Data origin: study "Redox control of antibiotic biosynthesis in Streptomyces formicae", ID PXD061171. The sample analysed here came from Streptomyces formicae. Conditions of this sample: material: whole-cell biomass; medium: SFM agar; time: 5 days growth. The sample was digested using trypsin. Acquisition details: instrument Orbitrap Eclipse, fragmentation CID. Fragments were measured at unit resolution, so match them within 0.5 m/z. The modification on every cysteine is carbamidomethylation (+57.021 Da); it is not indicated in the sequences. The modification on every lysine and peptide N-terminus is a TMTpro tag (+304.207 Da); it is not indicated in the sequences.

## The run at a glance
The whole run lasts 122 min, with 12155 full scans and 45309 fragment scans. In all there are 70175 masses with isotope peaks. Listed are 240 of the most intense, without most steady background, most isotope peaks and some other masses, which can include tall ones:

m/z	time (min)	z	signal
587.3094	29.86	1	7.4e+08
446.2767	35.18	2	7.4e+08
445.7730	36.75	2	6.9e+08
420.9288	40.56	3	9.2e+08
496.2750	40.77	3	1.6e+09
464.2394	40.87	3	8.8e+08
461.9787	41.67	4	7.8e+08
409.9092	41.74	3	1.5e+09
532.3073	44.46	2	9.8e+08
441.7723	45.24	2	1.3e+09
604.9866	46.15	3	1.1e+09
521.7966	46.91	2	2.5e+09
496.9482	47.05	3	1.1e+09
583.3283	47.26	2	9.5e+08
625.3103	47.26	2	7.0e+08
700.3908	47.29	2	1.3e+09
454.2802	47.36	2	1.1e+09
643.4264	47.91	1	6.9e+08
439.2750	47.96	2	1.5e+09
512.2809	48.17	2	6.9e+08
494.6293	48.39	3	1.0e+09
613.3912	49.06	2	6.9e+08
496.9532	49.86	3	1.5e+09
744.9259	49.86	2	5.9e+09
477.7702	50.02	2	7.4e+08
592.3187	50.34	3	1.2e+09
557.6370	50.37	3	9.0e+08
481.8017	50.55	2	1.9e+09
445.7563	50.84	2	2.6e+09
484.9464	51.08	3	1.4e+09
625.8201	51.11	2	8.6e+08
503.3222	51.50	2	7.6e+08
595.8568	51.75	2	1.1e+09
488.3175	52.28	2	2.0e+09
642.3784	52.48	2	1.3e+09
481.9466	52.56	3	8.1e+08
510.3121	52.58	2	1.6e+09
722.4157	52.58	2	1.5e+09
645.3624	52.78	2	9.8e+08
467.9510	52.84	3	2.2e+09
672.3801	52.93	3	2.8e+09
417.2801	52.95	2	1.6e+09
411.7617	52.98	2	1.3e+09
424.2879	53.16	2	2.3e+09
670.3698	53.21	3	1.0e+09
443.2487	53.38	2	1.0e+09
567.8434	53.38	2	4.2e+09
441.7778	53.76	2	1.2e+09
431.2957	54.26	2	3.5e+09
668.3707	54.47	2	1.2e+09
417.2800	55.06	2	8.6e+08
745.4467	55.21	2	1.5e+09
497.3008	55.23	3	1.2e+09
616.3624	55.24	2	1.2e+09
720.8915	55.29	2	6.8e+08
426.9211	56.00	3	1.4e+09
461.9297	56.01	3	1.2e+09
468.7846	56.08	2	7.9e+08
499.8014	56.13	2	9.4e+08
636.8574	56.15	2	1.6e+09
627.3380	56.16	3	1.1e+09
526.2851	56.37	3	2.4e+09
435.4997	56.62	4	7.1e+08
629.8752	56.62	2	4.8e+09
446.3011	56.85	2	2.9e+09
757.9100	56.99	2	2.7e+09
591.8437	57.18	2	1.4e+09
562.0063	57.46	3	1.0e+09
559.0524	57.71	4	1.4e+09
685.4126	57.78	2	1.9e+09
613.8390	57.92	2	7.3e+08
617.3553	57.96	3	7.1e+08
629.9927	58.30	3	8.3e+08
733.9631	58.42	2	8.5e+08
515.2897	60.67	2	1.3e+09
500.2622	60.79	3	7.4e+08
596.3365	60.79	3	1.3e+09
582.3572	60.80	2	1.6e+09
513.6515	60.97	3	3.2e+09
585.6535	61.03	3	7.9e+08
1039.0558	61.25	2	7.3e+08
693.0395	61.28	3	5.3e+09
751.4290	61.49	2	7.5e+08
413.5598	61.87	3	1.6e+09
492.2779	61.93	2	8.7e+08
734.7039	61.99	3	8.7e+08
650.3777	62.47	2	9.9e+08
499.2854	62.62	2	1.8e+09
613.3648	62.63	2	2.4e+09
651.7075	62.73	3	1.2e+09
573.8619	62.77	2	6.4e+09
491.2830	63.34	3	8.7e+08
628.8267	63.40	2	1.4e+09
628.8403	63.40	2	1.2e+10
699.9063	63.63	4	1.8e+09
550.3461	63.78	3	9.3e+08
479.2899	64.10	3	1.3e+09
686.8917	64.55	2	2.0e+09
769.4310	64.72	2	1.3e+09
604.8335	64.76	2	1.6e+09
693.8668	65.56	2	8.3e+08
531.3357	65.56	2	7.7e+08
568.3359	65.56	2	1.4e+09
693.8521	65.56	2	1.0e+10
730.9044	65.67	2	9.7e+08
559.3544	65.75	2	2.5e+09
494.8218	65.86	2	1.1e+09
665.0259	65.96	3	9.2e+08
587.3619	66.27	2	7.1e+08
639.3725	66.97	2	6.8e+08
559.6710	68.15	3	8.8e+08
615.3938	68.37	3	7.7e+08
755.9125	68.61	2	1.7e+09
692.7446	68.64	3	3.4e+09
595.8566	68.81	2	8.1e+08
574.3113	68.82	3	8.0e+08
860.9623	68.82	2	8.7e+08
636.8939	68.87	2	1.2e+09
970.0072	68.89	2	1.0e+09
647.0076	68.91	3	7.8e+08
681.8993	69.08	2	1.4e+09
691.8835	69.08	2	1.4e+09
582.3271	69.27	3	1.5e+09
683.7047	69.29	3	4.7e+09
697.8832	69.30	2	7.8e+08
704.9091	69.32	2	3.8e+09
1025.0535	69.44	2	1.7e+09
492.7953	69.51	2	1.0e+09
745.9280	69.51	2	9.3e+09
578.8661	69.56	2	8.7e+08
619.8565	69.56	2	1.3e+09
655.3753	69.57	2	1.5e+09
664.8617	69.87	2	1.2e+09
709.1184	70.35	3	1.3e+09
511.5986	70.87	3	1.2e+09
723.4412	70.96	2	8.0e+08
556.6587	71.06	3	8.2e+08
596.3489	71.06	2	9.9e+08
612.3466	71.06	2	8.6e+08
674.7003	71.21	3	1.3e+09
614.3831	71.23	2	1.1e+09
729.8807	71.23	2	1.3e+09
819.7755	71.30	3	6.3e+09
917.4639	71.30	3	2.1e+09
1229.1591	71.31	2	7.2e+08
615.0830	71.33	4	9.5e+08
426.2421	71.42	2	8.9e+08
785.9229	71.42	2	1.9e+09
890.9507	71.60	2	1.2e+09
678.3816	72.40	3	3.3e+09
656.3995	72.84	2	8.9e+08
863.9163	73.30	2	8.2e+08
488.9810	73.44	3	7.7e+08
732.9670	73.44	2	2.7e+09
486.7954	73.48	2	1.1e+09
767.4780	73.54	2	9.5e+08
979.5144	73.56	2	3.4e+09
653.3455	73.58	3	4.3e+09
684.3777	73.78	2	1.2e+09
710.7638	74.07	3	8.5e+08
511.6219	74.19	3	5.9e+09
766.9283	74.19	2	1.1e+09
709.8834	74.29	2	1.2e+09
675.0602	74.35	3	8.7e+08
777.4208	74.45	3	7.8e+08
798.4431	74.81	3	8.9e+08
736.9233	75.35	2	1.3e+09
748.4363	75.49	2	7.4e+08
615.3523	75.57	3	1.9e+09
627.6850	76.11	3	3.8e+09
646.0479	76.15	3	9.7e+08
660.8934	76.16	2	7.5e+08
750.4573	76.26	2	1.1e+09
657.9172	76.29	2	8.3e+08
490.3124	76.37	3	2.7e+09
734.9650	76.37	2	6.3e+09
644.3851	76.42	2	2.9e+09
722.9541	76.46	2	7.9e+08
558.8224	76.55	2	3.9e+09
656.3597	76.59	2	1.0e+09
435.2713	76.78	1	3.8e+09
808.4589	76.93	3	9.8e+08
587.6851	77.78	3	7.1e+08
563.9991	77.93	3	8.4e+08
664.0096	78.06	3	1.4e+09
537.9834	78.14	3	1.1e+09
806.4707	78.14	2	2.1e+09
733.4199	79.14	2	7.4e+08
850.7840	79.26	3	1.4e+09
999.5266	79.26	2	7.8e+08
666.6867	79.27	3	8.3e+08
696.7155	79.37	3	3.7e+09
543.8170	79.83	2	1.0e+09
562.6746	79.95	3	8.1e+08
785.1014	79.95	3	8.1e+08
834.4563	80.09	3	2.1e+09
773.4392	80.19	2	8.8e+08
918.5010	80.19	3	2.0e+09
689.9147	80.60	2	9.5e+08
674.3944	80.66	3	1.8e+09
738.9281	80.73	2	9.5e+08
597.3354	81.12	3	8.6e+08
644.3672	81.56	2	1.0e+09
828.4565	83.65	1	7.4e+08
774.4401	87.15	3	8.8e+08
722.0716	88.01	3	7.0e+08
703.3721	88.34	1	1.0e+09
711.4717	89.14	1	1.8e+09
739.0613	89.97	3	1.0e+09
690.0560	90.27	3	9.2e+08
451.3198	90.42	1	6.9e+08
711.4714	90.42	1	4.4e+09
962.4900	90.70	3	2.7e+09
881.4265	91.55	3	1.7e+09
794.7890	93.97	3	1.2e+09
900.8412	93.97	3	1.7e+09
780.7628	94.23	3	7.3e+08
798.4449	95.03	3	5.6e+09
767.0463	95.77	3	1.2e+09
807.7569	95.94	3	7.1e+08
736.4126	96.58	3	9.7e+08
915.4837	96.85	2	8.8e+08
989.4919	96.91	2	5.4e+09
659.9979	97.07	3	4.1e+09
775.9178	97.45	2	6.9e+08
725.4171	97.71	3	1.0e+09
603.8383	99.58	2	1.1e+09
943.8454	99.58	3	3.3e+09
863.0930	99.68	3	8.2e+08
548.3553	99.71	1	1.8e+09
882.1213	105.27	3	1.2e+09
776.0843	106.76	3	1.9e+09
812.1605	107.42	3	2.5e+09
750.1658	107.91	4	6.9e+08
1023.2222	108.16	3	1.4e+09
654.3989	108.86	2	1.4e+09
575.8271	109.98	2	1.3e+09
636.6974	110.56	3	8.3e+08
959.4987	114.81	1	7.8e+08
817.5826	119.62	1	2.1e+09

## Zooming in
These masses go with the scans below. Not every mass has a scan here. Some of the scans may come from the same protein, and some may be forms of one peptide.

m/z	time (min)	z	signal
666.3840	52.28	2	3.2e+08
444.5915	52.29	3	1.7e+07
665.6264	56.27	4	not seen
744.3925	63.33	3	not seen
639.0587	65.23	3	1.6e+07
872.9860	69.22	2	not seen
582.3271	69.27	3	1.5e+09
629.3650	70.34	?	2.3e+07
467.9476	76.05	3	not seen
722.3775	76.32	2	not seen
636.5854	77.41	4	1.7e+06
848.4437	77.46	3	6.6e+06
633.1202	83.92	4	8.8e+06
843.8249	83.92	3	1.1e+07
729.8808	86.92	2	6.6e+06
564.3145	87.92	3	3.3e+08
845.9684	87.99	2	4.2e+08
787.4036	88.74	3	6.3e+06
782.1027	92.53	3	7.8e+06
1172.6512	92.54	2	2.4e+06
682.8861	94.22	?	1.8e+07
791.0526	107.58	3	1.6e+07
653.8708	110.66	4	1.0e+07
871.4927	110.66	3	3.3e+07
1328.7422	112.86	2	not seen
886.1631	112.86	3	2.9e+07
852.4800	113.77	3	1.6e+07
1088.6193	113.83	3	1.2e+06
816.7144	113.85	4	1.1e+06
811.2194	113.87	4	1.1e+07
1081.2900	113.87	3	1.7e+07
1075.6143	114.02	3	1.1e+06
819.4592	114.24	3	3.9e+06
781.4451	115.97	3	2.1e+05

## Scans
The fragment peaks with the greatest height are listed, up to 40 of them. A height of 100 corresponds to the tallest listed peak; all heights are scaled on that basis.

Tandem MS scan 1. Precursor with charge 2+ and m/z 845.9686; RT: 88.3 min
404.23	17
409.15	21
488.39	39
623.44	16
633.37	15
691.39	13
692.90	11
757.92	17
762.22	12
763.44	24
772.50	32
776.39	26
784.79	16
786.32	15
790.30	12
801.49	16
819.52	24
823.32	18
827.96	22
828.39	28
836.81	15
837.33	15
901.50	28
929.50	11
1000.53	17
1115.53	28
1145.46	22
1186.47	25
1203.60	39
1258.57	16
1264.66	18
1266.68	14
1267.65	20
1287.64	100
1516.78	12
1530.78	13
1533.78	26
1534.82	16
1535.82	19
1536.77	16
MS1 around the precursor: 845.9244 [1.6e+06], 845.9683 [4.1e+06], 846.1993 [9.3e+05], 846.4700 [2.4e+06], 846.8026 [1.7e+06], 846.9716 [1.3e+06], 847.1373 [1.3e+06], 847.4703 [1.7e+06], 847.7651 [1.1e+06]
Peak annotations:
- y4, 488.39
- y8, 929.50
- y10, 1145.46
- y11, 1258.57
- b3, 633.37
- b4, 762.22
- b8, 1203.60
- b11, 1516.78
- b8-NH3, 1186.47
- precursor-H2O(2+), 836.81
Best hit: QLSEIVNDLAER 0.99

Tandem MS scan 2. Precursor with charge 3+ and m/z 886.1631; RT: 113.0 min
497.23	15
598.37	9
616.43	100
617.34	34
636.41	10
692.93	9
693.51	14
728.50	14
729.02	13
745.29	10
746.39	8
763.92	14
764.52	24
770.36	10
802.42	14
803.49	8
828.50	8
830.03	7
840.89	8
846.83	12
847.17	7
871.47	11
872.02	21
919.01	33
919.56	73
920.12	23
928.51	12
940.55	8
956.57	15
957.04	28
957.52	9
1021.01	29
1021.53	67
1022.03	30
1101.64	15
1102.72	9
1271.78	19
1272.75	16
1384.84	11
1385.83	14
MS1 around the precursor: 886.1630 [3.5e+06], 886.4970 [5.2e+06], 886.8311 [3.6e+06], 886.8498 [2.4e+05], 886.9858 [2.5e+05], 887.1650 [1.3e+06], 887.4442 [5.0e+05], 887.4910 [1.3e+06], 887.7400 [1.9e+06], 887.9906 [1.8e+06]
Peak annotations:
- y6, 616.43
- y7, 745.29
- y8, 802.42
- y14, 1385.83
- b8, 1101.64
- b10, 1271.78
- b11, 1384.84
- b13(2+), 763.92
- b15(2+), 871.47
- b16(2+), 928.51
- b17(2+), 957.04
- b18(2+), 1021.53
- y6-H2O, 598.37
- y6 iso1, 617.34
- y8 iso1, 803.49
- b8 iso1, 1102.72
Best hit: LVDIGEAVGIIAAQSIGEPGTQLT 0.90

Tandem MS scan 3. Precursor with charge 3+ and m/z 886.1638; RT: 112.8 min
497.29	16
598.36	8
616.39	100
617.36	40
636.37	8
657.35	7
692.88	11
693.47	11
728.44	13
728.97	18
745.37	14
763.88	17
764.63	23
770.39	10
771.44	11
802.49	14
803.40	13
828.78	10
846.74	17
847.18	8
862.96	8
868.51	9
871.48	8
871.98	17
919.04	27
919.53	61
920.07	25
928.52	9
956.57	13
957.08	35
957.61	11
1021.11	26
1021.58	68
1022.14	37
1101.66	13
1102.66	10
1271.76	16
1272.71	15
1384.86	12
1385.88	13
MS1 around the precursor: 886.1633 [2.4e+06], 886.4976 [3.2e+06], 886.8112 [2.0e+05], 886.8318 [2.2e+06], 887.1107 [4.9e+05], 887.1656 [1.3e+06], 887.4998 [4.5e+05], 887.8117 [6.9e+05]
The same precursor as scan 2 and at about the same time. Recurring here: that scan's b11, b13(2+), b16(2+), b17(2+), b18(2+), y6, y7 and y14.
Peak annotations:
- y6, 616.39
- y7, 745.37
- y14, 1385.88
- b8, 1101.66
- b10, 1271.76
- b10(2+), 636.37
- b11, 1384.86
- b13(2+), 763.88
- b15(2+), 871.98
- b16(2+), 928.52
- b17(2+), 956.57
- b18(2+), 1021.11
- y6-H2O, 598.36
- b12(2+) or y7-NH3, 728.44
- b5 or y8, 802.49
- b16-H2O(2+) or y19-H2O(2+), 919.04
- y6 iso1, 617.36
- b8 iso1, 1102.66
Best hit: LVDIGEAVGIIAAQSIGEPGTQLT 0.90

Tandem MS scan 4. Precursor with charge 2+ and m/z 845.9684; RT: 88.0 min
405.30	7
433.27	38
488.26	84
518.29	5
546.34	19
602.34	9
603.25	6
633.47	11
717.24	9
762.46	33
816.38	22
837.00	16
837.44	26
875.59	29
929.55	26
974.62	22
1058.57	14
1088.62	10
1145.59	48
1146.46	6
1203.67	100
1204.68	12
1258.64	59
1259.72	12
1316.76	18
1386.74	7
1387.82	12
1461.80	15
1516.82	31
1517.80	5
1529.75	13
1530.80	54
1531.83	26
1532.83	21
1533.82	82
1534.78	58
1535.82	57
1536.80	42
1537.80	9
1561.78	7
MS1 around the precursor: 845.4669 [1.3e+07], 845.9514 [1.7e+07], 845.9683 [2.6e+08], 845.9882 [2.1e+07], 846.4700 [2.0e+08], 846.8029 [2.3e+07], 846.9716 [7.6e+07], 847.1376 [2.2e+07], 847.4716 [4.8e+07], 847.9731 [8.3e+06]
The same precursor as scan 1 and at about the same time. Recurring here: that scan's b3, b4, b8, b11, y4, y8, y10 and y11.
Peak annotations:
- y4, 488.26
- y6, 717.24
- y7, 816.38
- y8, 929.55
- y9, 1058.57
- y10, 1145.59
- y11, 1258.64
- b1, 433.27
- b2, 546.34
- b3, 633.47
- b4, 762.46
- b5, 875.59
- b6, 974.62
- b7, 1088.62
- b8, 1203.67
- b9, 1316.76
- b10, 1387.82
- b11, 1516.82
- a1, 405.30
- a2, 518.29
- precursor-H2O(2+), 837.00
- y10 iso1, 1146.46
- b8 iso1, 1204.68
- y11 iso1, 1259.72
- b11 iso1, 1517.80
Best hit: QLSEIVNDLAER 0.99

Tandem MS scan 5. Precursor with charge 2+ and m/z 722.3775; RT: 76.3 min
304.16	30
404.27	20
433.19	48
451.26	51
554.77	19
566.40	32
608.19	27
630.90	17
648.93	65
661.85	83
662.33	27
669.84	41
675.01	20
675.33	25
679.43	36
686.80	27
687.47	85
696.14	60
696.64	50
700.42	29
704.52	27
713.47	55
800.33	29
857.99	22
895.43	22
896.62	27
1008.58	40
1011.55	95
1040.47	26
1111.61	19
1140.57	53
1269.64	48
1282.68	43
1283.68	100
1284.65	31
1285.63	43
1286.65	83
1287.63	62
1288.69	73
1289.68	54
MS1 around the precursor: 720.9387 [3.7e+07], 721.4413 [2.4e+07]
Peak annotations:
- y2, 304.16
- y3, 433.19
- y7, 895.43
- y8, 1008.58
- b5, 896.62
- b6, 1011.55
- b7, 1140.57
- b8, 1269.64
- precursor-H2O(2+), 713.47
Best hit: MITFVDEER 0.99

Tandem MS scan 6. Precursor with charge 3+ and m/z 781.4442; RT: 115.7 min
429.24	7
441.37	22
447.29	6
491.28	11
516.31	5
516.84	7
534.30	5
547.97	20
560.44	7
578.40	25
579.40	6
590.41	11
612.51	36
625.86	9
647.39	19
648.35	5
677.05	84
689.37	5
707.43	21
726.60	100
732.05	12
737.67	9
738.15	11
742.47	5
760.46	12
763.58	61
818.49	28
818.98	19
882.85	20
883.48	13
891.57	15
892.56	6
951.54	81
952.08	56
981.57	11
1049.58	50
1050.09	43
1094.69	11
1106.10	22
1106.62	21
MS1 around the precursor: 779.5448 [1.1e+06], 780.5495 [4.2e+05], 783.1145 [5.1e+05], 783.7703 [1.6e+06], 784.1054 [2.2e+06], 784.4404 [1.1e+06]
Peak annotations:
- y4, 441.37
- y5, 578.40
- y6, 707.43
- y8, 891.57
- b6, 981.57
- b6(2+), 491.28
- b7, 1094.69
- b7(2+), 547.97
- b8(2+), 612.51
- b9(2+), 677.05
- b10(2+), 726.60
- b12(2+), 818.49
- b13(2+), 883.48
- b14(2+), 951.54
- b16(2+), 1049.58
- b17(2+), 1106.10
- y6-H2O, 689.37
- y7-H2O, 760.46
- y5 iso1, 579.40
- y8 iso1, 892.56
Best hit: TVVYDVLEEVIAEHPVLL 0.99

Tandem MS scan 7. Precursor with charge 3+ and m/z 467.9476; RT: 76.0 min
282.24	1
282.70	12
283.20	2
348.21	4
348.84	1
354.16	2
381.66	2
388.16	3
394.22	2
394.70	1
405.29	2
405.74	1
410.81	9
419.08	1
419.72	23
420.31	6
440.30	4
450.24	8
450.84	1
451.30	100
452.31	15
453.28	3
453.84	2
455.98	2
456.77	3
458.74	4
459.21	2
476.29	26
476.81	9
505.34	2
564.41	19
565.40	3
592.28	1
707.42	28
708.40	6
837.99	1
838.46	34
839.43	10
Peak annotations:
- y1, 451.30
- y2, 564.41
- y2(2+), 282.70
- y3(2+), 348.21
- b4, 707.42
- b4(2+), 354.16
- b5, 838.46
- b5(2+), 419.72
- b6(2+), 476.29
- y5-H2O(2+), 440.30
- b5-H2O(2+), 410.81
- y1 iso1, 452.31
- y2 iso1, 565.40
- b4 iso1, 708.40
- b5 iso1, 839.43
Best hit: SLSDMLK 0.99

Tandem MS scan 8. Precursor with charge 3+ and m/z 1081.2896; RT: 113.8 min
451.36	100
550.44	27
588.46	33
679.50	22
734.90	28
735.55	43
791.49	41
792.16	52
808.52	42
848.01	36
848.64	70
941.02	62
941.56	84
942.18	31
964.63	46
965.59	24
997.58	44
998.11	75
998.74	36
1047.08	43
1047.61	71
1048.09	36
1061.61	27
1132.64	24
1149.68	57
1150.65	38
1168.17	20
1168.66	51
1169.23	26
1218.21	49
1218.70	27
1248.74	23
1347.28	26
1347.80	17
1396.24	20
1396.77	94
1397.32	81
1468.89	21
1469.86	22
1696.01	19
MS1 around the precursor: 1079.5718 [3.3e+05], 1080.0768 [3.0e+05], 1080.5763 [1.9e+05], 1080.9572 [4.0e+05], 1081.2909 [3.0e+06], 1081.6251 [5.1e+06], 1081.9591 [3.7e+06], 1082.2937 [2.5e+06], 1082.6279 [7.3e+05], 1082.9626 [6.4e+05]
Peak annotations:
- y1, 451.36
- y2, 550.44
- y3, 679.50
- y4, 808.52
- y6, 964.63
- y8, 1149.68
- y9, 1248.74
- b3, 588.46
- b12, 1468.89
- b12(2+), 734.90
- b13(2+), 791.49
- b14(2+), 848.01
- b16(2+), 941.02
- b17(2+), 997.58
- b18(2+), 1047.08
- b21(2+), 1168.66
- b25(2+), 1396.77
- y7-NH3, 1061.61
- y8-NH3, 1132.64
- y6 iso1, 965.59
- y8 iso1, 1150.65
- b12 iso1, 1469.86
Best hit: VIAPANVDLGDVLIDALVANGVEEVK 0.90

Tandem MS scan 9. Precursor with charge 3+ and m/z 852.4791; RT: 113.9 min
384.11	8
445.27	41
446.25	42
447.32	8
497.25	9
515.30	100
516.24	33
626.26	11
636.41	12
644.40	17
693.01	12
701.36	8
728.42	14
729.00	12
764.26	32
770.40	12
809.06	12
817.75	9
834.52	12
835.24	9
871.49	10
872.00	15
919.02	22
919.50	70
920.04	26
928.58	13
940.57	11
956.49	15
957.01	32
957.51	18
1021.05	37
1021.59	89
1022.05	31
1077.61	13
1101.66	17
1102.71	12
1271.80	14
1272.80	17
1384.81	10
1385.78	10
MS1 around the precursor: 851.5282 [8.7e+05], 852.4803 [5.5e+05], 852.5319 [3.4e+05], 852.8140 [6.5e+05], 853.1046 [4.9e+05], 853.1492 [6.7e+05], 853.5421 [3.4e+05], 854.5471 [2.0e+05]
Relative to scan 2, this peptide measures about 101.05 Da lighter. Shared peaks include that scan's b8, b10, b11, b13(2+), b17(2+) and b18(2+). Moved by the same mass: that scan's y6 to 515.30 (y5 here), y7 to 644.40 (y6 here), y8 to 701.36 (y7 here).
Peak annotations:
- y5, 515.30
- y6, 644.40
- y7, 701.36
- b8, 1101.66
- b10, 1271.80
- b11, 1384.81
- b11(2+), 693.01
- b12(2+), 728.42
- b13(2+), 764.26
- b15(2+), 872.00
- b17(2+), 957.01
- b18(2+), 1021.05
- y5-H2O, 497.25
- y6-H2O, 626.26
- b16-H2O(2+), 919.02
- y5 iso1, 516.24
- b8 iso1, 1102.71
Best hit: LVDIGEAVGIIAAQSIGEPGTQL 0.90

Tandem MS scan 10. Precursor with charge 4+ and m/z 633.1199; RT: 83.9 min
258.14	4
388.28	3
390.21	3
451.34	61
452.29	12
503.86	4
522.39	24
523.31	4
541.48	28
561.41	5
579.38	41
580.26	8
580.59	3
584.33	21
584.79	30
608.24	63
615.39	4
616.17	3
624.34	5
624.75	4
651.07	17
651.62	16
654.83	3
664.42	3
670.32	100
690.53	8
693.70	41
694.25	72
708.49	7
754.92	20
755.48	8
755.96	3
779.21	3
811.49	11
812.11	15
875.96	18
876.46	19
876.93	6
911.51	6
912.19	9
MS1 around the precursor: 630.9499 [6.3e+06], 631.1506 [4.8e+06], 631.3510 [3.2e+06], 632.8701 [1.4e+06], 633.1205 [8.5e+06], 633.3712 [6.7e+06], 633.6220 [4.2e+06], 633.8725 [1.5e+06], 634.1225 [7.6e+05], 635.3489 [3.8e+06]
Peak annotations:
- y1, 451.34
- y2, 522.39
- y3, 579.38
- y4, 708.49
- y5(2+), 390.21
- b8(2+), 754.92
- b9(2+), 811.49
- b10(2+), 876.46
- b11(2+), 911.51
- y3-H2O, 561.41
- b7(2+) or y4-H2O, 690.53
- y1 iso1, 452.29
- y2 iso1, 523.31
- y3 iso1, 580.26
Best hit: KLETDLAELEAEGAK 0.99

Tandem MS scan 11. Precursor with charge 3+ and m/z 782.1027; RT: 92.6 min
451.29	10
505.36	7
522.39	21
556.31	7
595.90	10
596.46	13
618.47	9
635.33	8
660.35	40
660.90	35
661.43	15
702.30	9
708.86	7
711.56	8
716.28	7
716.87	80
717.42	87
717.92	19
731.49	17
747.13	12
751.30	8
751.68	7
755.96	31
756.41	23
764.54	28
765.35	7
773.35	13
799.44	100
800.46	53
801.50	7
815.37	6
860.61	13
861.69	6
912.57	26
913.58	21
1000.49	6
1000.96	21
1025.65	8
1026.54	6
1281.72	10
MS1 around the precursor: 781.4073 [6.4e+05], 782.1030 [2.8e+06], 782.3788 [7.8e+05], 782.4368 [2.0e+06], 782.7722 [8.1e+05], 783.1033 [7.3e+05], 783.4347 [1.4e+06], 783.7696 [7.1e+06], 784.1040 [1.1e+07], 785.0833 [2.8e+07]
Peak annotations:
- y6, 702.30
- y7, 799.44
- y8, 912.57
- y9, 1025.65
- b2, 505.36
- b3, 618.47
- b4, 731.49
- b5, 860.61
- b9(2+), 595.90
- b10(2+), 660.35
- b11(2+), 716.87
- b12(2+), 773.35
- b12-H2O(2+), 764.54
- y7 iso1, 800.46
- b5 iso1, 861.69
- y9 iso1, 1026.54
Best hit: VTIIESGDAELLPGELVER 0.90

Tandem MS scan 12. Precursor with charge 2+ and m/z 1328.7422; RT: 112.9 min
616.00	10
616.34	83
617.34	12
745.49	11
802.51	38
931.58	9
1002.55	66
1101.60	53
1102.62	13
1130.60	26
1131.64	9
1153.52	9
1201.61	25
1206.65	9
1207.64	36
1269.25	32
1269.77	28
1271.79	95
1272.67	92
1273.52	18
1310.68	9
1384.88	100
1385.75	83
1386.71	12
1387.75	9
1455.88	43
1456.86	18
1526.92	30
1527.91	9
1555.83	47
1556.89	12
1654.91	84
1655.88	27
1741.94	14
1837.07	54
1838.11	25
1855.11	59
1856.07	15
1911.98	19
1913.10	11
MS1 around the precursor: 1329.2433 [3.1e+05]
Same neutral mass as scan 3, in a different charge state and at about the same time. Recurring here: that scan's b8, b10, b11, y6 and y14.
Peak annotations:
- y6, 616.34
- y11, 1130.60
- y12, 1201.61
- y13, 1272.67
- y14, 1385.75
- y16, 1555.83
- y17, 1654.91
- y20, 1911.98
- b4, 745.49
- b5, 802.51
- b6, 931.58
- b8, 1101.60
- b10, 1271.79
- b11, 1384.88
- b12, 1455.88
- b13, 1526.92
- b15, 1741.94
- b16-H2O, 1837.07
- y10 or b7, 1002.55
- b16 or y19, 1855.11
- y6 iso1, 617.34
- b8 iso1, 1102.62
- y11 iso1, 1131.64
- y13 iso1, 1273.52
- y14 iso1, 1386.71
- b12 iso1, 1456.86
- b13 iso1, 1527.91
- y16 iso1, 1556.89
- y17 iso1, 1655.88
- y20 iso1, 1913.10
Best hit: LVDIGEAVGIIAAQSIGEPGTQLT 0.99

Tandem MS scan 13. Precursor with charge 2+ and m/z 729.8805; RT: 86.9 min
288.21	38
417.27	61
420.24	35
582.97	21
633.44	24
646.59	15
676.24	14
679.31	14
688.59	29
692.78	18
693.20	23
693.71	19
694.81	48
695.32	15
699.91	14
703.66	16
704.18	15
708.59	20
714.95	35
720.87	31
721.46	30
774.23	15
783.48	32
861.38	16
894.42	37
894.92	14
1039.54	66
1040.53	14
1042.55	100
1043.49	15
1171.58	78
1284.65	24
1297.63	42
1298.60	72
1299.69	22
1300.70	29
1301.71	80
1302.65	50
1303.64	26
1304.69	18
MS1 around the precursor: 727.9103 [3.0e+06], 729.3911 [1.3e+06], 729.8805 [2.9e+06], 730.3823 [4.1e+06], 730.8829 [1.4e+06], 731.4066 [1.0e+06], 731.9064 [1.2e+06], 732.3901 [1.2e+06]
Peak annotations:
- y2, 288.21
- y3, 417.27
- y5, 679.31
- y8, 1039.54
- b1, 420.24
- b3, 633.44
- b6, 1042.55
- b7, 1171.58
- b8, 1284.65
- precursor-H2O(2+), 720.87
- y8 iso1, 1040.53
- b6 iso1, 1043.49
Best hit: DVNFFDELR 0.99

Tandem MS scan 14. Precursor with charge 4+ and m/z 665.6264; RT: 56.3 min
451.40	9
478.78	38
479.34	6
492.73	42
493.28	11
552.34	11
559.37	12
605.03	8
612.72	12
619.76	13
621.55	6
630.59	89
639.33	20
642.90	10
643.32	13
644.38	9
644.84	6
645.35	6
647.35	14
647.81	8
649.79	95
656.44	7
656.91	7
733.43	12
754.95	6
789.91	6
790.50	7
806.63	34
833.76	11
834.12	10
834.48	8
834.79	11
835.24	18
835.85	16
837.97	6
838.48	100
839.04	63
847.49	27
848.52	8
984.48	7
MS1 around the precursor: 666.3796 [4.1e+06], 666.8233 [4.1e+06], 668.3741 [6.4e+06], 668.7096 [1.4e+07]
Peak annotations:
- y1, 451.40
- y2, 552.34
- y12(2+), 789.91
- y13(2+), 838.48
- y13(3+), 559.37
- y16(3+), 643.32
- b4, 733.43
- b5, 790.50
- b6, 847.49
- b7, 984.48
- b7(2+), 492.73
- b6 iso1, 848.52
Best hit: VVTEGGHPASGRPQLM[Oxidation]GITK 0.90

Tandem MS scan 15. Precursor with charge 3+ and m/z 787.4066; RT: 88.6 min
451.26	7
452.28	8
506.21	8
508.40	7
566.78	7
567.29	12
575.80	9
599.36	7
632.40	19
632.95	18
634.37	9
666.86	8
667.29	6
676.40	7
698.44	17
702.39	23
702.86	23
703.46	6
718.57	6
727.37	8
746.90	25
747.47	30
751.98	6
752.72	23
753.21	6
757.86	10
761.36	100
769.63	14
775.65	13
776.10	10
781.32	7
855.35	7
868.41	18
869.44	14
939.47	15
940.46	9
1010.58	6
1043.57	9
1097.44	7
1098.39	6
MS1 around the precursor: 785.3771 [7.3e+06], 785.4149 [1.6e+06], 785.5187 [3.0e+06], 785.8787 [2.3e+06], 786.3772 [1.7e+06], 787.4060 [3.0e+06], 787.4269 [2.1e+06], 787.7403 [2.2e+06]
Peak annotations:
- y4, 506.21
- y5, 634.37
- y7, 868.41
- y8, 939.47
- y9, 1010.58
- y10, 1097.44
- b9(2+), 632.40
- b12(2+), 746.90
- b10-H2O(2+), 666.86
- b11-H2O(2+), 702.39
- y8 iso1, 940.46
Best hit: ASLATESWLSAASFQETTR 0.90

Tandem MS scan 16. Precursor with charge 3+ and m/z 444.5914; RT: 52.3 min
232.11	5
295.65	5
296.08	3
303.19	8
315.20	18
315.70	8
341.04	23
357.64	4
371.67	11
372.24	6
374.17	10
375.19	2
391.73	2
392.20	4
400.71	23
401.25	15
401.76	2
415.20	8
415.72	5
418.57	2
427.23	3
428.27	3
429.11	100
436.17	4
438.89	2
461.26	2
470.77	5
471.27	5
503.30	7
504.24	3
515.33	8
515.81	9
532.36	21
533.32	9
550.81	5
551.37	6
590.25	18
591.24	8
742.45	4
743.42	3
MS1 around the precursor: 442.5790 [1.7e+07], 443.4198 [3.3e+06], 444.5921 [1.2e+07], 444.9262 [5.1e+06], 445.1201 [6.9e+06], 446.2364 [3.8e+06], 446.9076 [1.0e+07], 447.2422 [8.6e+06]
Peak annotations:
- y2, 232.11
- y3, 303.19
- y4, 374.17
- y5, 503.30
- y6, 590.25
- y6(2+), 295.65
- y8(2+), 400.71
- b2, 461.26
- b3, 532.36
- b4(2+), 315.20
- b5, 742.45
- b5(2+), 371.67
- b9(2+), 550.81
- y4 iso1, 375.19
- b3 iso1, 533.32
- y6 iso1, 591.24
Best hit: GVAPISEAAGR 0.99

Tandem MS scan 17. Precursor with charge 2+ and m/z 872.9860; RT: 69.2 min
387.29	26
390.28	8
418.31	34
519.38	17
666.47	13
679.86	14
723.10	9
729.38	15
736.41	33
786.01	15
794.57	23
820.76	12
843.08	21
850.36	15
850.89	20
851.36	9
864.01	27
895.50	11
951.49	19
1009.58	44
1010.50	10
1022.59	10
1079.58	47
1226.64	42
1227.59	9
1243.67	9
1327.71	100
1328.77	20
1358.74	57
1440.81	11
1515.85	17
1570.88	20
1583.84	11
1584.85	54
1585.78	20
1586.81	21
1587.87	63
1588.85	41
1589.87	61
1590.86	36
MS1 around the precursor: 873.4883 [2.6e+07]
Peak annotations:
- y3, 387.29
- y6, 736.41
- y7, 850.36
- y8, 951.49
- y9, 1022.59
- y10, 1079.58
- y11, 1226.64
- y12, 1327.71
- b1, 418.31
- b2, 519.38
- b3, 666.47
- b5, 794.57
- b6, 895.50
- b7, 1009.58
- b9, 1243.67
- b10, 1358.74
- b10(2+), 679.86
- b11(2+), 729.38
- b12, 1570.88
- b12(2+), 786.01
- b11-NH3, 1440.81
- a1, 390.28
- precursor-H2O(2+), 864.01
- b7 iso1, 1010.50
- y11 iso1, 1227.59
- y12 iso1, 1328.77
Best hit: LTFGATNPHDVLR 0.99

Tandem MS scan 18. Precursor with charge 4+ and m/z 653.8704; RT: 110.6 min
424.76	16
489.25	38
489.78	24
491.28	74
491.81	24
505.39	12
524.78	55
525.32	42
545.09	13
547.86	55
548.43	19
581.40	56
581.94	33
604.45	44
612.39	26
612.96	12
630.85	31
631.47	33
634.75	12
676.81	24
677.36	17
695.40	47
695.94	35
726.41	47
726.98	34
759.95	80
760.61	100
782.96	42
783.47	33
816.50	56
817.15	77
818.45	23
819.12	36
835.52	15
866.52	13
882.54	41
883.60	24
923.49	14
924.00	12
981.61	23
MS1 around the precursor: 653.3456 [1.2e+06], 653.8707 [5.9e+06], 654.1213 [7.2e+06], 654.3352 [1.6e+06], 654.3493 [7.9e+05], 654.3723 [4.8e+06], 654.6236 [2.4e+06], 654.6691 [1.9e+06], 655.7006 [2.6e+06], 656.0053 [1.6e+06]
Relative to scan 6, this peptide measures about 270.14 Da heavier. The peaks in common include that scan's b6, b10(2+) and b12(2+).
Peak annotations:
- y7(2+), 424.76
- y10(2+), 581.40
- y11(2+), 630.85
- y12(2+), 695.40
- y13(2+), 759.95
- y14(2+), 816.50
- y16(2+), 923.49
- b2, 505.39
- b3, 604.45
- b5, 882.54
- b6, 981.61
- b10(2+), 726.41
- b11(2+), 782.96
- b12(2+), 818.45
- b5 iso1, 883.60
Best hit: TVVYDVLEEVIAEHPVLLNR 0.99

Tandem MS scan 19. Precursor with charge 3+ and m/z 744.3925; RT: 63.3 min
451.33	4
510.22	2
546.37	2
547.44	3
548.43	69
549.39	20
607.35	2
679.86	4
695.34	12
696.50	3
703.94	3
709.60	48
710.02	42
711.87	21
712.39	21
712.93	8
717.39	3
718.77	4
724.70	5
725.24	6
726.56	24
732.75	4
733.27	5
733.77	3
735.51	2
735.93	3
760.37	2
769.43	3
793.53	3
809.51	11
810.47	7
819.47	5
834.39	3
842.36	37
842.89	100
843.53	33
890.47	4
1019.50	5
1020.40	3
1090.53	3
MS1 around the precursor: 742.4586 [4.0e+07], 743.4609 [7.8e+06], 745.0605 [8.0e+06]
Peak annotations:
- y1, 451.33
- y2, 548.43
- y3, 695.34
- y4, 809.51
- b5, 819.47
- b6, 890.47
- b7, 1019.50
- b8, 1090.53
- b11(2+), 711.87
- b13(2+), 842.89
- y2 iso1, 549.39
- y3 iso1, 696.50
- y4 iso1, 810.47
- b7 iso1, 1020.40
Best hit: ATNEVAEAM[Oxidation]NANFPK 0.99

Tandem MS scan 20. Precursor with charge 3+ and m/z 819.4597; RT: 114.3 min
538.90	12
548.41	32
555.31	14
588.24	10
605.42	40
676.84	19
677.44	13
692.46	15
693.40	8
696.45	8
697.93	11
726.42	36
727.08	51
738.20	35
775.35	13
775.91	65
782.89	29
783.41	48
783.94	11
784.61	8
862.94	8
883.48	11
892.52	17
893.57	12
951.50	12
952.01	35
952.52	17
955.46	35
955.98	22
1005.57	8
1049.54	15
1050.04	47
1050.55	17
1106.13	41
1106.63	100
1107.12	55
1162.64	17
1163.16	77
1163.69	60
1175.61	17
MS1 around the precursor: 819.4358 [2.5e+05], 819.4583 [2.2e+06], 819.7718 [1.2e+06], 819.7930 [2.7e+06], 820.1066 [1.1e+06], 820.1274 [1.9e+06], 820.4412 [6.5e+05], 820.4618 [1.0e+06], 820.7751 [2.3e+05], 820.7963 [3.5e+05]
Compared with scan 6, the neutral mass is about 114.05 Da heavier. Shared peaks include scan 6's b9(2+), b10(2+), b13(2+), b14(2+), b16(2+) and b17(2+). Shifted by that mass: scan 6's y4 to 555.31 (y5 here), y5 to 692.46 (y6 here), y8 to 1005.57 (y9 here).
Peak annotations:
- y5, 555.31
- y6, 692.46
- y8, 892.52
- y9, 1005.57
- y13(2+), 738.20
- b9(2+), 676.84
- b10(2+), 726.42
- b11(2+), 783.41
- b13(2+), 883.48
- b14(2+), 952.01
- b16(2+), 1050.04
- b17(2+), 1106.13
- b18(2+), 1162.64
- y6 iso1, 693.40
- y8 iso1, 893.57
Best hit: TVVYDVLEEVIAEHPVLLN 0.90

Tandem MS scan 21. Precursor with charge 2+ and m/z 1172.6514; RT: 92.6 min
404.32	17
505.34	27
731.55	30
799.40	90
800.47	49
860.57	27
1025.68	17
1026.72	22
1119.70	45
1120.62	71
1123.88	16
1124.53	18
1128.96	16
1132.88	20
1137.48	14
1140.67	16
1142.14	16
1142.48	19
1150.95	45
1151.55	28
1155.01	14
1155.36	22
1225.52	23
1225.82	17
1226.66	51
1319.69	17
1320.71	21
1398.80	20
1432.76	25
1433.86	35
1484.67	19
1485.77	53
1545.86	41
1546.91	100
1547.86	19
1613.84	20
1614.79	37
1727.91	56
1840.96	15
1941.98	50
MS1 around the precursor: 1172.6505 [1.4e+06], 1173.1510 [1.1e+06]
The same neutral mass as scan 11, in a different charge state and at about the same time. Recurring here: scan 11's b2, b4, b5, y7 and y9.
Peak annotations:
- y7, 799.40
- y9, 1025.68
- y11, 1225.52
- y14, 1484.67
- y15, 1613.84
- b1, 404.32
- b2, 505.34
- b4, 731.55
- b5, 860.57
- b8, 1119.70
- b10, 1319.69
- b11, 1432.76
- b12, 1545.86
- b16, 1941.98
- y7 iso1, 800.47
Best hit: VTIIESGDAELLPGELVER 0.99

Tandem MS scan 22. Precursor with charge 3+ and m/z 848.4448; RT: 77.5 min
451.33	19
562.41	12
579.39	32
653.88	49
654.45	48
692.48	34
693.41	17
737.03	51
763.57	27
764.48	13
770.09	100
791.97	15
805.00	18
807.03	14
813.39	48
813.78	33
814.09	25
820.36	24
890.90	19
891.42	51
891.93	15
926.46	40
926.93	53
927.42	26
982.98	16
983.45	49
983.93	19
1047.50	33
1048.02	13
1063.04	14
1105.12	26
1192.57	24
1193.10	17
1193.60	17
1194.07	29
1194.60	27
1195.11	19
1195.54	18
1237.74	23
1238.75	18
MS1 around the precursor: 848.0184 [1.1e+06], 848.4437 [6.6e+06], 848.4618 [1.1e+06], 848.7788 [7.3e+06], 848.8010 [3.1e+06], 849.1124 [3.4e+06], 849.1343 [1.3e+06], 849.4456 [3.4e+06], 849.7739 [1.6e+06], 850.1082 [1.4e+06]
Peak annotations:
- y1, 451.33
- y2, 579.39
- y3, 692.48
- y4, 763.57
- y10, 1237.74
- y17(2+), 1063.04
- b8(2+), 653.88
- b12(2+), 820.36
- b14(2+), 890.90
- b15(2+), 926.93
- b16(2+), 983.45
- b17(2+), 1047.50
- y2-NH3, 562.41
- y3 iso1, 693.41
- y4 iso1, 764.48
- y10 iso1, 1238.75
Best hit: DRFGTYFDGSMGAAALQK 0.90

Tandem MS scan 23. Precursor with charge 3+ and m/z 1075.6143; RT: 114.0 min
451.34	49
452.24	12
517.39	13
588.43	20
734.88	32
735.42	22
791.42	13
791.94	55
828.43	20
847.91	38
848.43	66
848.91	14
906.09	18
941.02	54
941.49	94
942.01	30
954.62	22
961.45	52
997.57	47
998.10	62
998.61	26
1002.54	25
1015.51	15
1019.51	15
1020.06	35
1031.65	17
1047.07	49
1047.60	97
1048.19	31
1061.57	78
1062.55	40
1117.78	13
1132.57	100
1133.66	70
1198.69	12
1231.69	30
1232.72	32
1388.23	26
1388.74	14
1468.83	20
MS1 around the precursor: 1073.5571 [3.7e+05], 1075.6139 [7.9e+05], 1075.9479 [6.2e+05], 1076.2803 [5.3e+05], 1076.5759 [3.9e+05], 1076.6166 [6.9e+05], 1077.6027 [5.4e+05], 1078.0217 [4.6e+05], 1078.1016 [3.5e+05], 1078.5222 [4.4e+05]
Peak annotations:
- y1, 451.34
- y7, 1061.57
- y8, 1132.57
- y9, 1231.69
- b2, 517.39
- b3, 588.43
- b12, 1468.83
- b13(2+), 791.94
- b14(2+), 848.43
- b16(2+), 941.49
- b17(2+), 997.57
- b18(2+), 1047.60
- b25(2+), 1388.23
- y1 iso1, 452.24
- y7 iso1, 1062.55
- y8 iso1, 1133.66
Best hit: VIAPANVDLGDVLIDALVAN[Ammonia-loss]GVEEVK 0.35; or something unlisted 0.65

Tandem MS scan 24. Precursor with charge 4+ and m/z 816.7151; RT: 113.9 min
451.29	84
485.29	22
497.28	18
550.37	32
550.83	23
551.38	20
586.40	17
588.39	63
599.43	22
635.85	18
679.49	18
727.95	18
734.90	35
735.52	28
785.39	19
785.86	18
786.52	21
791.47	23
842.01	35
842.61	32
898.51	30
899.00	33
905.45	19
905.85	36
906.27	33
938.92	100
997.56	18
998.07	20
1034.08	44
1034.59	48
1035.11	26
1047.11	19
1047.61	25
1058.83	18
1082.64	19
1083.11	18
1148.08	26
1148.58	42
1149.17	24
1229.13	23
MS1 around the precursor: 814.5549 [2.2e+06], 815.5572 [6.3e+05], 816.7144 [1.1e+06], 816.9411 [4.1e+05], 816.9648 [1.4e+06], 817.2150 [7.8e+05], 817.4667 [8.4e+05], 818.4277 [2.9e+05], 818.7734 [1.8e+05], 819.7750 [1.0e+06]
Compared with scan 8, this peptide measures about 21.98 Da heavier. The peaks in common include that scan's b3, b13(2+), b17(2+), y1, y2 and y3.
Peak annotations:
- y1, 451.29
- y2, 550.37
- y3, 679.49
- y7(2+), 550.83
- y8(2+), 586.40
- y9(2+), 635.85
- y11(2+), 727.95
- y12(2+), 785.39
- y13(2+), 842.01
- y14(2+), 899.00
- y17(2+), 1034.08
- y19(2+), 1148.58
- b3, 588.39
- b13(2+), 791.47
- b15(2+), 905.85
- b17(2+), 998.07
- b18(2+), 1047.61
- b19(2+), 1083.11
Best hit: VIAPANVDLGDVLIDALVANGVEEVK and a sodium ion in place of a proton (+21.982 Da), position not fixed by the fragments 0.90

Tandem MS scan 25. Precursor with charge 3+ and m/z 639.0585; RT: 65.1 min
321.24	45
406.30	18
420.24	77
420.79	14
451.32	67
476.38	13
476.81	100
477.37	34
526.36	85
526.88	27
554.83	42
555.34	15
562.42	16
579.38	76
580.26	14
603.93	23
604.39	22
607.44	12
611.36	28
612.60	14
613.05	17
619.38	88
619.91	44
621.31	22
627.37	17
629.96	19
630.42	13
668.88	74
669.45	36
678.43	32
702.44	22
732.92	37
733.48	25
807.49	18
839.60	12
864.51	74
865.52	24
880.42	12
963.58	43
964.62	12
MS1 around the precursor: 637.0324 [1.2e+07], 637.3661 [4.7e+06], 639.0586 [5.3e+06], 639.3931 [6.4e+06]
Peak annotations:
- y1, 451.32
- y2, 579.38
- y3, 678.43
- y4, 807.49
- y5, 864.51
- y6, 963.58
- y8(2+), 607.44
- b4, 702.44
- b5, 839.60
- b5(2+), 420.24
- b6(2+), 476.81
- b7(2+), 526.36
- b8(2+), 554.83
- b9(2+), 619.38
- b10(2+), 668.88
- b11(2+), 732.92
- y2-NH3, 562.42
- y2 iso1, 580.26
- y5 iso1, 865.52
- y6 iso1, 964.62
Best hit: AVQVHLVGEVQK 0.99

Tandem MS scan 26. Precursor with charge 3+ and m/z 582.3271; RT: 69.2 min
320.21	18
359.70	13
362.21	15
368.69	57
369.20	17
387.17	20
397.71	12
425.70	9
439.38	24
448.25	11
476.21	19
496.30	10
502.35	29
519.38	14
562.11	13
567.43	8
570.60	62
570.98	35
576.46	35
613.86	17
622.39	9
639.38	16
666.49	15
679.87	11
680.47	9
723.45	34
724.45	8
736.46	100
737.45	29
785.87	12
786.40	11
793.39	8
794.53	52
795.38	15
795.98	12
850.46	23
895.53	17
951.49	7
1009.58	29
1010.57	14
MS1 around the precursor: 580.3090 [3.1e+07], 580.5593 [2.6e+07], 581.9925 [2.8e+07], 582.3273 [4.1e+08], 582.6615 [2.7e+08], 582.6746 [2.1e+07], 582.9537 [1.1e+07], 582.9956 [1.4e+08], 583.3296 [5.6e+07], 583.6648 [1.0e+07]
The same neutral mass as scan 17, at another charge and at about the same time. Recurring here: that scan's b6, b7, b10(2+), b12(2+), y3, y6, y7 and y8.
Peak annotations:
- y3, 387.17
- y4, 502.35
- y5, 639.38
- y5(2+), 320.21
- y6, 736.46
- y6(2+), 368.69
- y7, 850.46
- y7(2+), 425.70
- y8, 951.49
- y8(2+), 476.21
- b2, 519.38
- b3, 666.49
- b4, 723.45
- b5, 794.53
- b6, 895.53
- b6(2+), 448.25
- b7, 1009.58
- b10(2+), 679.87
- b12(2+), 785.87
- b6-H2O(2+), 439.38
- b7-H2O(2+), 496.30
- b9(2+) or y5-NH3, 622.39
- precursor-H2O(3+), 576.46
- b4 iso1, 724.45
- y6 iso1, 737.45
- b5 iso1, 795.38
- b7 iso1, 1010.57
Best hit: LTFGATNPHDVLR 0.99

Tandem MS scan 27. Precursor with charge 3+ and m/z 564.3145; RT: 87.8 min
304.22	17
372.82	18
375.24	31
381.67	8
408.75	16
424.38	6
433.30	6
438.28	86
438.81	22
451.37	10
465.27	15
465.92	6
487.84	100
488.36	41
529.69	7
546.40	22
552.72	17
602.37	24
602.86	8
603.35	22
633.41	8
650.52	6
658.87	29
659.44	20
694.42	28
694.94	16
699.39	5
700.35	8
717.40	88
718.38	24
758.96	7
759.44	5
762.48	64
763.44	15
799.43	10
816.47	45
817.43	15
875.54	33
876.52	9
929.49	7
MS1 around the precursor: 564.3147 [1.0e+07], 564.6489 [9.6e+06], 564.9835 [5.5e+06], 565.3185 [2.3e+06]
The same neutral mass as scan 4, at another charge and at about the same time. The peaks in common include that scan's b2, b3, b4, b5, y4, y6, y7 and y8.
Peak annotations:
- y2, 304.22
- y3, 375.24
- y4, 488.36
- y5, 603.35
- y6, 717.40
- y7, 816.47
- y7(2+), 408.75
- y8, 929.49
- y8(2+), 465.27
- y9(2+), 529.69
- b1, 433.30
- b2, 546.40
- b3, 633.41
- b4, 762.48
- b5, 875.54
- b5(2+), 438.28
- b6(2+), 487.84
- b8(2+), 602.37
- b9(2+), 658.87
- b10(2+), 694.42
- b11(2+), 758.96
- y6-H2O, 699.39
- y6-NH3, 700.35
- y7-NH3, 799.43
- y6 iso1, 718.38
- b4 iso1, 763.44
- y7 iso1, 817.43
- b5 iso1, 876.52
Best hit: QLSEIVNDLAER 0.99

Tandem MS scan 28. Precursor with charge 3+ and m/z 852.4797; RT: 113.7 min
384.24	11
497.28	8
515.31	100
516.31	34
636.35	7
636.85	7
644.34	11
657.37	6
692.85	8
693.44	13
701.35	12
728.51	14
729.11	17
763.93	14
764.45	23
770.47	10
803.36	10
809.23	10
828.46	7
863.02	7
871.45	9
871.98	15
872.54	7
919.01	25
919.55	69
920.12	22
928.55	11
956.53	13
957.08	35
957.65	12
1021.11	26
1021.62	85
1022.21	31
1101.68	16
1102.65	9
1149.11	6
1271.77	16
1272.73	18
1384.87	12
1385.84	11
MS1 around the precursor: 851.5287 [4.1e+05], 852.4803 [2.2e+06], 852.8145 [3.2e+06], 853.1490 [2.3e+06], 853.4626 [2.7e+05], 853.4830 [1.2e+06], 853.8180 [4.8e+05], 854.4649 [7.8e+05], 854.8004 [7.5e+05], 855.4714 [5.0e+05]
The same precursor as scan 9 and at about the same time. The peaks in common include that scan's b12(2+), b13(2+), b15(2+), b17(2+), b18(2+), y5, y6 and y7.
Peak annotations:
- y5, 515.31
- y6, 644.34
- y7, 701.35
- b8, 1101.68
- b10, 1271.77
- b10(2+), 636.35
- b11, 1384.87
- b11(2+), 692.85
- b12(2+), 728.51
- b13(2+), 764.45
- b14(2+), 828.46
- b15(2+), 871.98
- b17(2+), 956.53
- b18(2+), 1021.11
- b21(2+), 1149.11
- y5-H2O, 497.28
- b16-H2O(2+), 919.01
- y5 iso1, 516.31
- b8 iso1, 1102.65
- b11 iso1, 1385.84
Best hit: LVDIGEAVGIIAAQSIGEPGTQL 0.90

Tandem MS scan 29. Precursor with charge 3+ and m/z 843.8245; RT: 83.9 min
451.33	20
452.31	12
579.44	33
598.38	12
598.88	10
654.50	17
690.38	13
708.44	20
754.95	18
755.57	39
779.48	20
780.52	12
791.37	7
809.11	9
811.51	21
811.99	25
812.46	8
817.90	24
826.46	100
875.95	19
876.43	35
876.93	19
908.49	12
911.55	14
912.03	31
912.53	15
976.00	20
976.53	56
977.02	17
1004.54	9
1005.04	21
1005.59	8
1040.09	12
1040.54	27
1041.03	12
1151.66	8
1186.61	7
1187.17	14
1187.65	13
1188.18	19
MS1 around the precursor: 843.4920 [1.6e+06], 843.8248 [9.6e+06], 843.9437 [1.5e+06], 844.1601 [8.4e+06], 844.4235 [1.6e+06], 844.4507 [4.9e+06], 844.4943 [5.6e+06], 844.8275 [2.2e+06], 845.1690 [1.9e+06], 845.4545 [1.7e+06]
The same neutral mass as scan 10, at another charge and at about the same time. The peaks in common include scan 10's b8(2+), b9(2+), b10(2+), y1, y3 and y4.
Peak annotations:
- y1, 451.33
- y3, 579.44
- y4, 708.44
- y5, 779.48
- y6, 908.49
- b5(2+), 598.38
- b8(2+), 754.95
- b9(2+), 811.51
- b10(2+), 876.43
- b11(2+), 912.03
- b12(2+), 976.53
- b13(2+), 1005.04
- b14(2+), 1040.54
- b7(2+) or y4-H2O, 690.38
- y5 iso1, 780.52
Best hit: KLETDLAELEAEGAK 0.99

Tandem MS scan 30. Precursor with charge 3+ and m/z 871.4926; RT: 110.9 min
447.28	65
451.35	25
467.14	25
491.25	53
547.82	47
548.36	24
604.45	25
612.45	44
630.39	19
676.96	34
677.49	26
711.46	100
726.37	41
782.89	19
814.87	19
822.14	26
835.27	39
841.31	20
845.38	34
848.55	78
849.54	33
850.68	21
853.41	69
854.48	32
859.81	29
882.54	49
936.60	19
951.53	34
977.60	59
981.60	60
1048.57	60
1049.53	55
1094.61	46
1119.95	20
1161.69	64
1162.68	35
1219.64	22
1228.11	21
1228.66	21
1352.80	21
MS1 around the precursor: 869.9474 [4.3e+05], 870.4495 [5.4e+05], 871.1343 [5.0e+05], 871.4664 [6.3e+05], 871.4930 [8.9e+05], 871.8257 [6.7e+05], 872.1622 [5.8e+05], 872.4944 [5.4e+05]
Same neutral mass as scan 18, in a different charge state and at about the same time. The peaks in common include scan 18's b3, b5, b6, b10(2+) and b11(2+).
Peak annotations:
- y6, 711.46
- y7, 848.55
- y8, 977.60
- y9, 1048.57
- y10, 1161.69
- b3, 604.45
- b5, 882.54
- b6, 981.60
- b7, 1094.61
- b9, 1352.80
- b10(2+), 726.37
- b11(2+), 782.89
- b14(2+), 951.53
- b19(2+), 1219.64
- y7 iso1, 849.54
Best hit: TVVYDVLEEVIAEHPVLLNR 0.99

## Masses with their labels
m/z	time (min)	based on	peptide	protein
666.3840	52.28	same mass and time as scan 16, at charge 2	GVAPISEAAGR	rpoC
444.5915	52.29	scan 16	GVAPISEAAGR	rpoC
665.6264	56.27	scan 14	VVTEGGHPASGRPQLM[Oxidation]GITK	rpoC
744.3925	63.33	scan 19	ATNEVAEAM[Oxidation]NANFPK	rpoC
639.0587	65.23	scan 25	AVQVHLVGEVQK	rpoC
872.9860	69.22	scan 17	LTFGATNPHDVLR	rpoC
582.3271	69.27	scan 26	LTFGATNPHDVLR	rpoC
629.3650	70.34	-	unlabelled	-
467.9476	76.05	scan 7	SLSDMLK	rpoC
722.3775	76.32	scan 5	MITFVDEER	rpoC
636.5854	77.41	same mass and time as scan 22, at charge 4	DRFGTYFDGSMGAAALQK	rpoC
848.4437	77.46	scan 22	DRFGTYFDGSMGAAALQK	rpoC
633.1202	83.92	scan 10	KLETDLAELEAEGAK	rpoC
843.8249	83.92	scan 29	KLETDLAELEAEGAK	rpoC
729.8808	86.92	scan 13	DVNFFDELR	rpoC
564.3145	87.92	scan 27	QLSEIVNDLAER	rpoC
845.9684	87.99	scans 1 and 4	QLSEIVNDLAER	rpoC
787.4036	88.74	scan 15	ASLATESWLSAASFQETTR	rpoC
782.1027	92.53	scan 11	VTIIESGDAELLPGELVER	rpoC
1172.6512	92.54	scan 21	VTIIESGDAELLPGELVER	rpoC
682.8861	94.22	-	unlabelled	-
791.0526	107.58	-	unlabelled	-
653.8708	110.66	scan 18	TVVYDVLEEVIAEHPVLLNR	rpoC
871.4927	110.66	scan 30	TVVYDVLEEVIAEHPVLLNR	rpoC
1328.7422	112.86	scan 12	LVDIGEAVGIIAAQSIGEPGTQLT	rpoC
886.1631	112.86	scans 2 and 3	LVDIGEAVGIIAAQSIGEPGTQLT	rpoC
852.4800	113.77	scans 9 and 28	LVDIGEAVGIIAAQSIGEPGTQL	rpoC
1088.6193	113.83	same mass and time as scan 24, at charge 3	VIAPANVDLGDVLIDALVANGVEEVK and a sodium ion in place of a proton (+21.982 Da), position not fixed by the fragments	rpoC
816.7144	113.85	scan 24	VIAPANVDLGDVLIDALVANGVEEVK with a sodium ion in place of a proton (+21.982 Da) (unlocalised)	rpoC
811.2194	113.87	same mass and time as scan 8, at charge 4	VIAPANVDLGDVLIDALVANGVEEVK	rpoC
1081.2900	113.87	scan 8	VIAPANVDLGDVLIDALVANGVEEVK	rpoC
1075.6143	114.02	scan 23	VIAPANVDLGDVLIDALVAN[Ammonia-loss]GVEEVK (only a guess)	rpoC, if the peptide is right
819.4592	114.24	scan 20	TVVYDVLEEVIAEHPVLLN	rpoC
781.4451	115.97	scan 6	TVVYDVLEEVIAEHPVLL	rpoC

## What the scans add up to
- Scans 1, 2, 3, 4, 5, 6, 7, 8, 9, 10, 11, 12, 13, 14, 15, 16, 17, 18, 19, 20, 21, 22, 24, 25, 26, 27, 28, 29 and 30: 19 peptides of DNA-directed RNA polymerase subunit beta' (rpoC, A0A291QEE4). These scans cover residues 3-11, 135-143, 176-190, 246-263, 401-407, 481-500, 687-698, 776-790, 930-955, 982-1005, 1037-1047, 1094-1106, 1112-1123, 1148-1166 and 1176-1214 of its 1299 residues. Scan 23 may belong here too.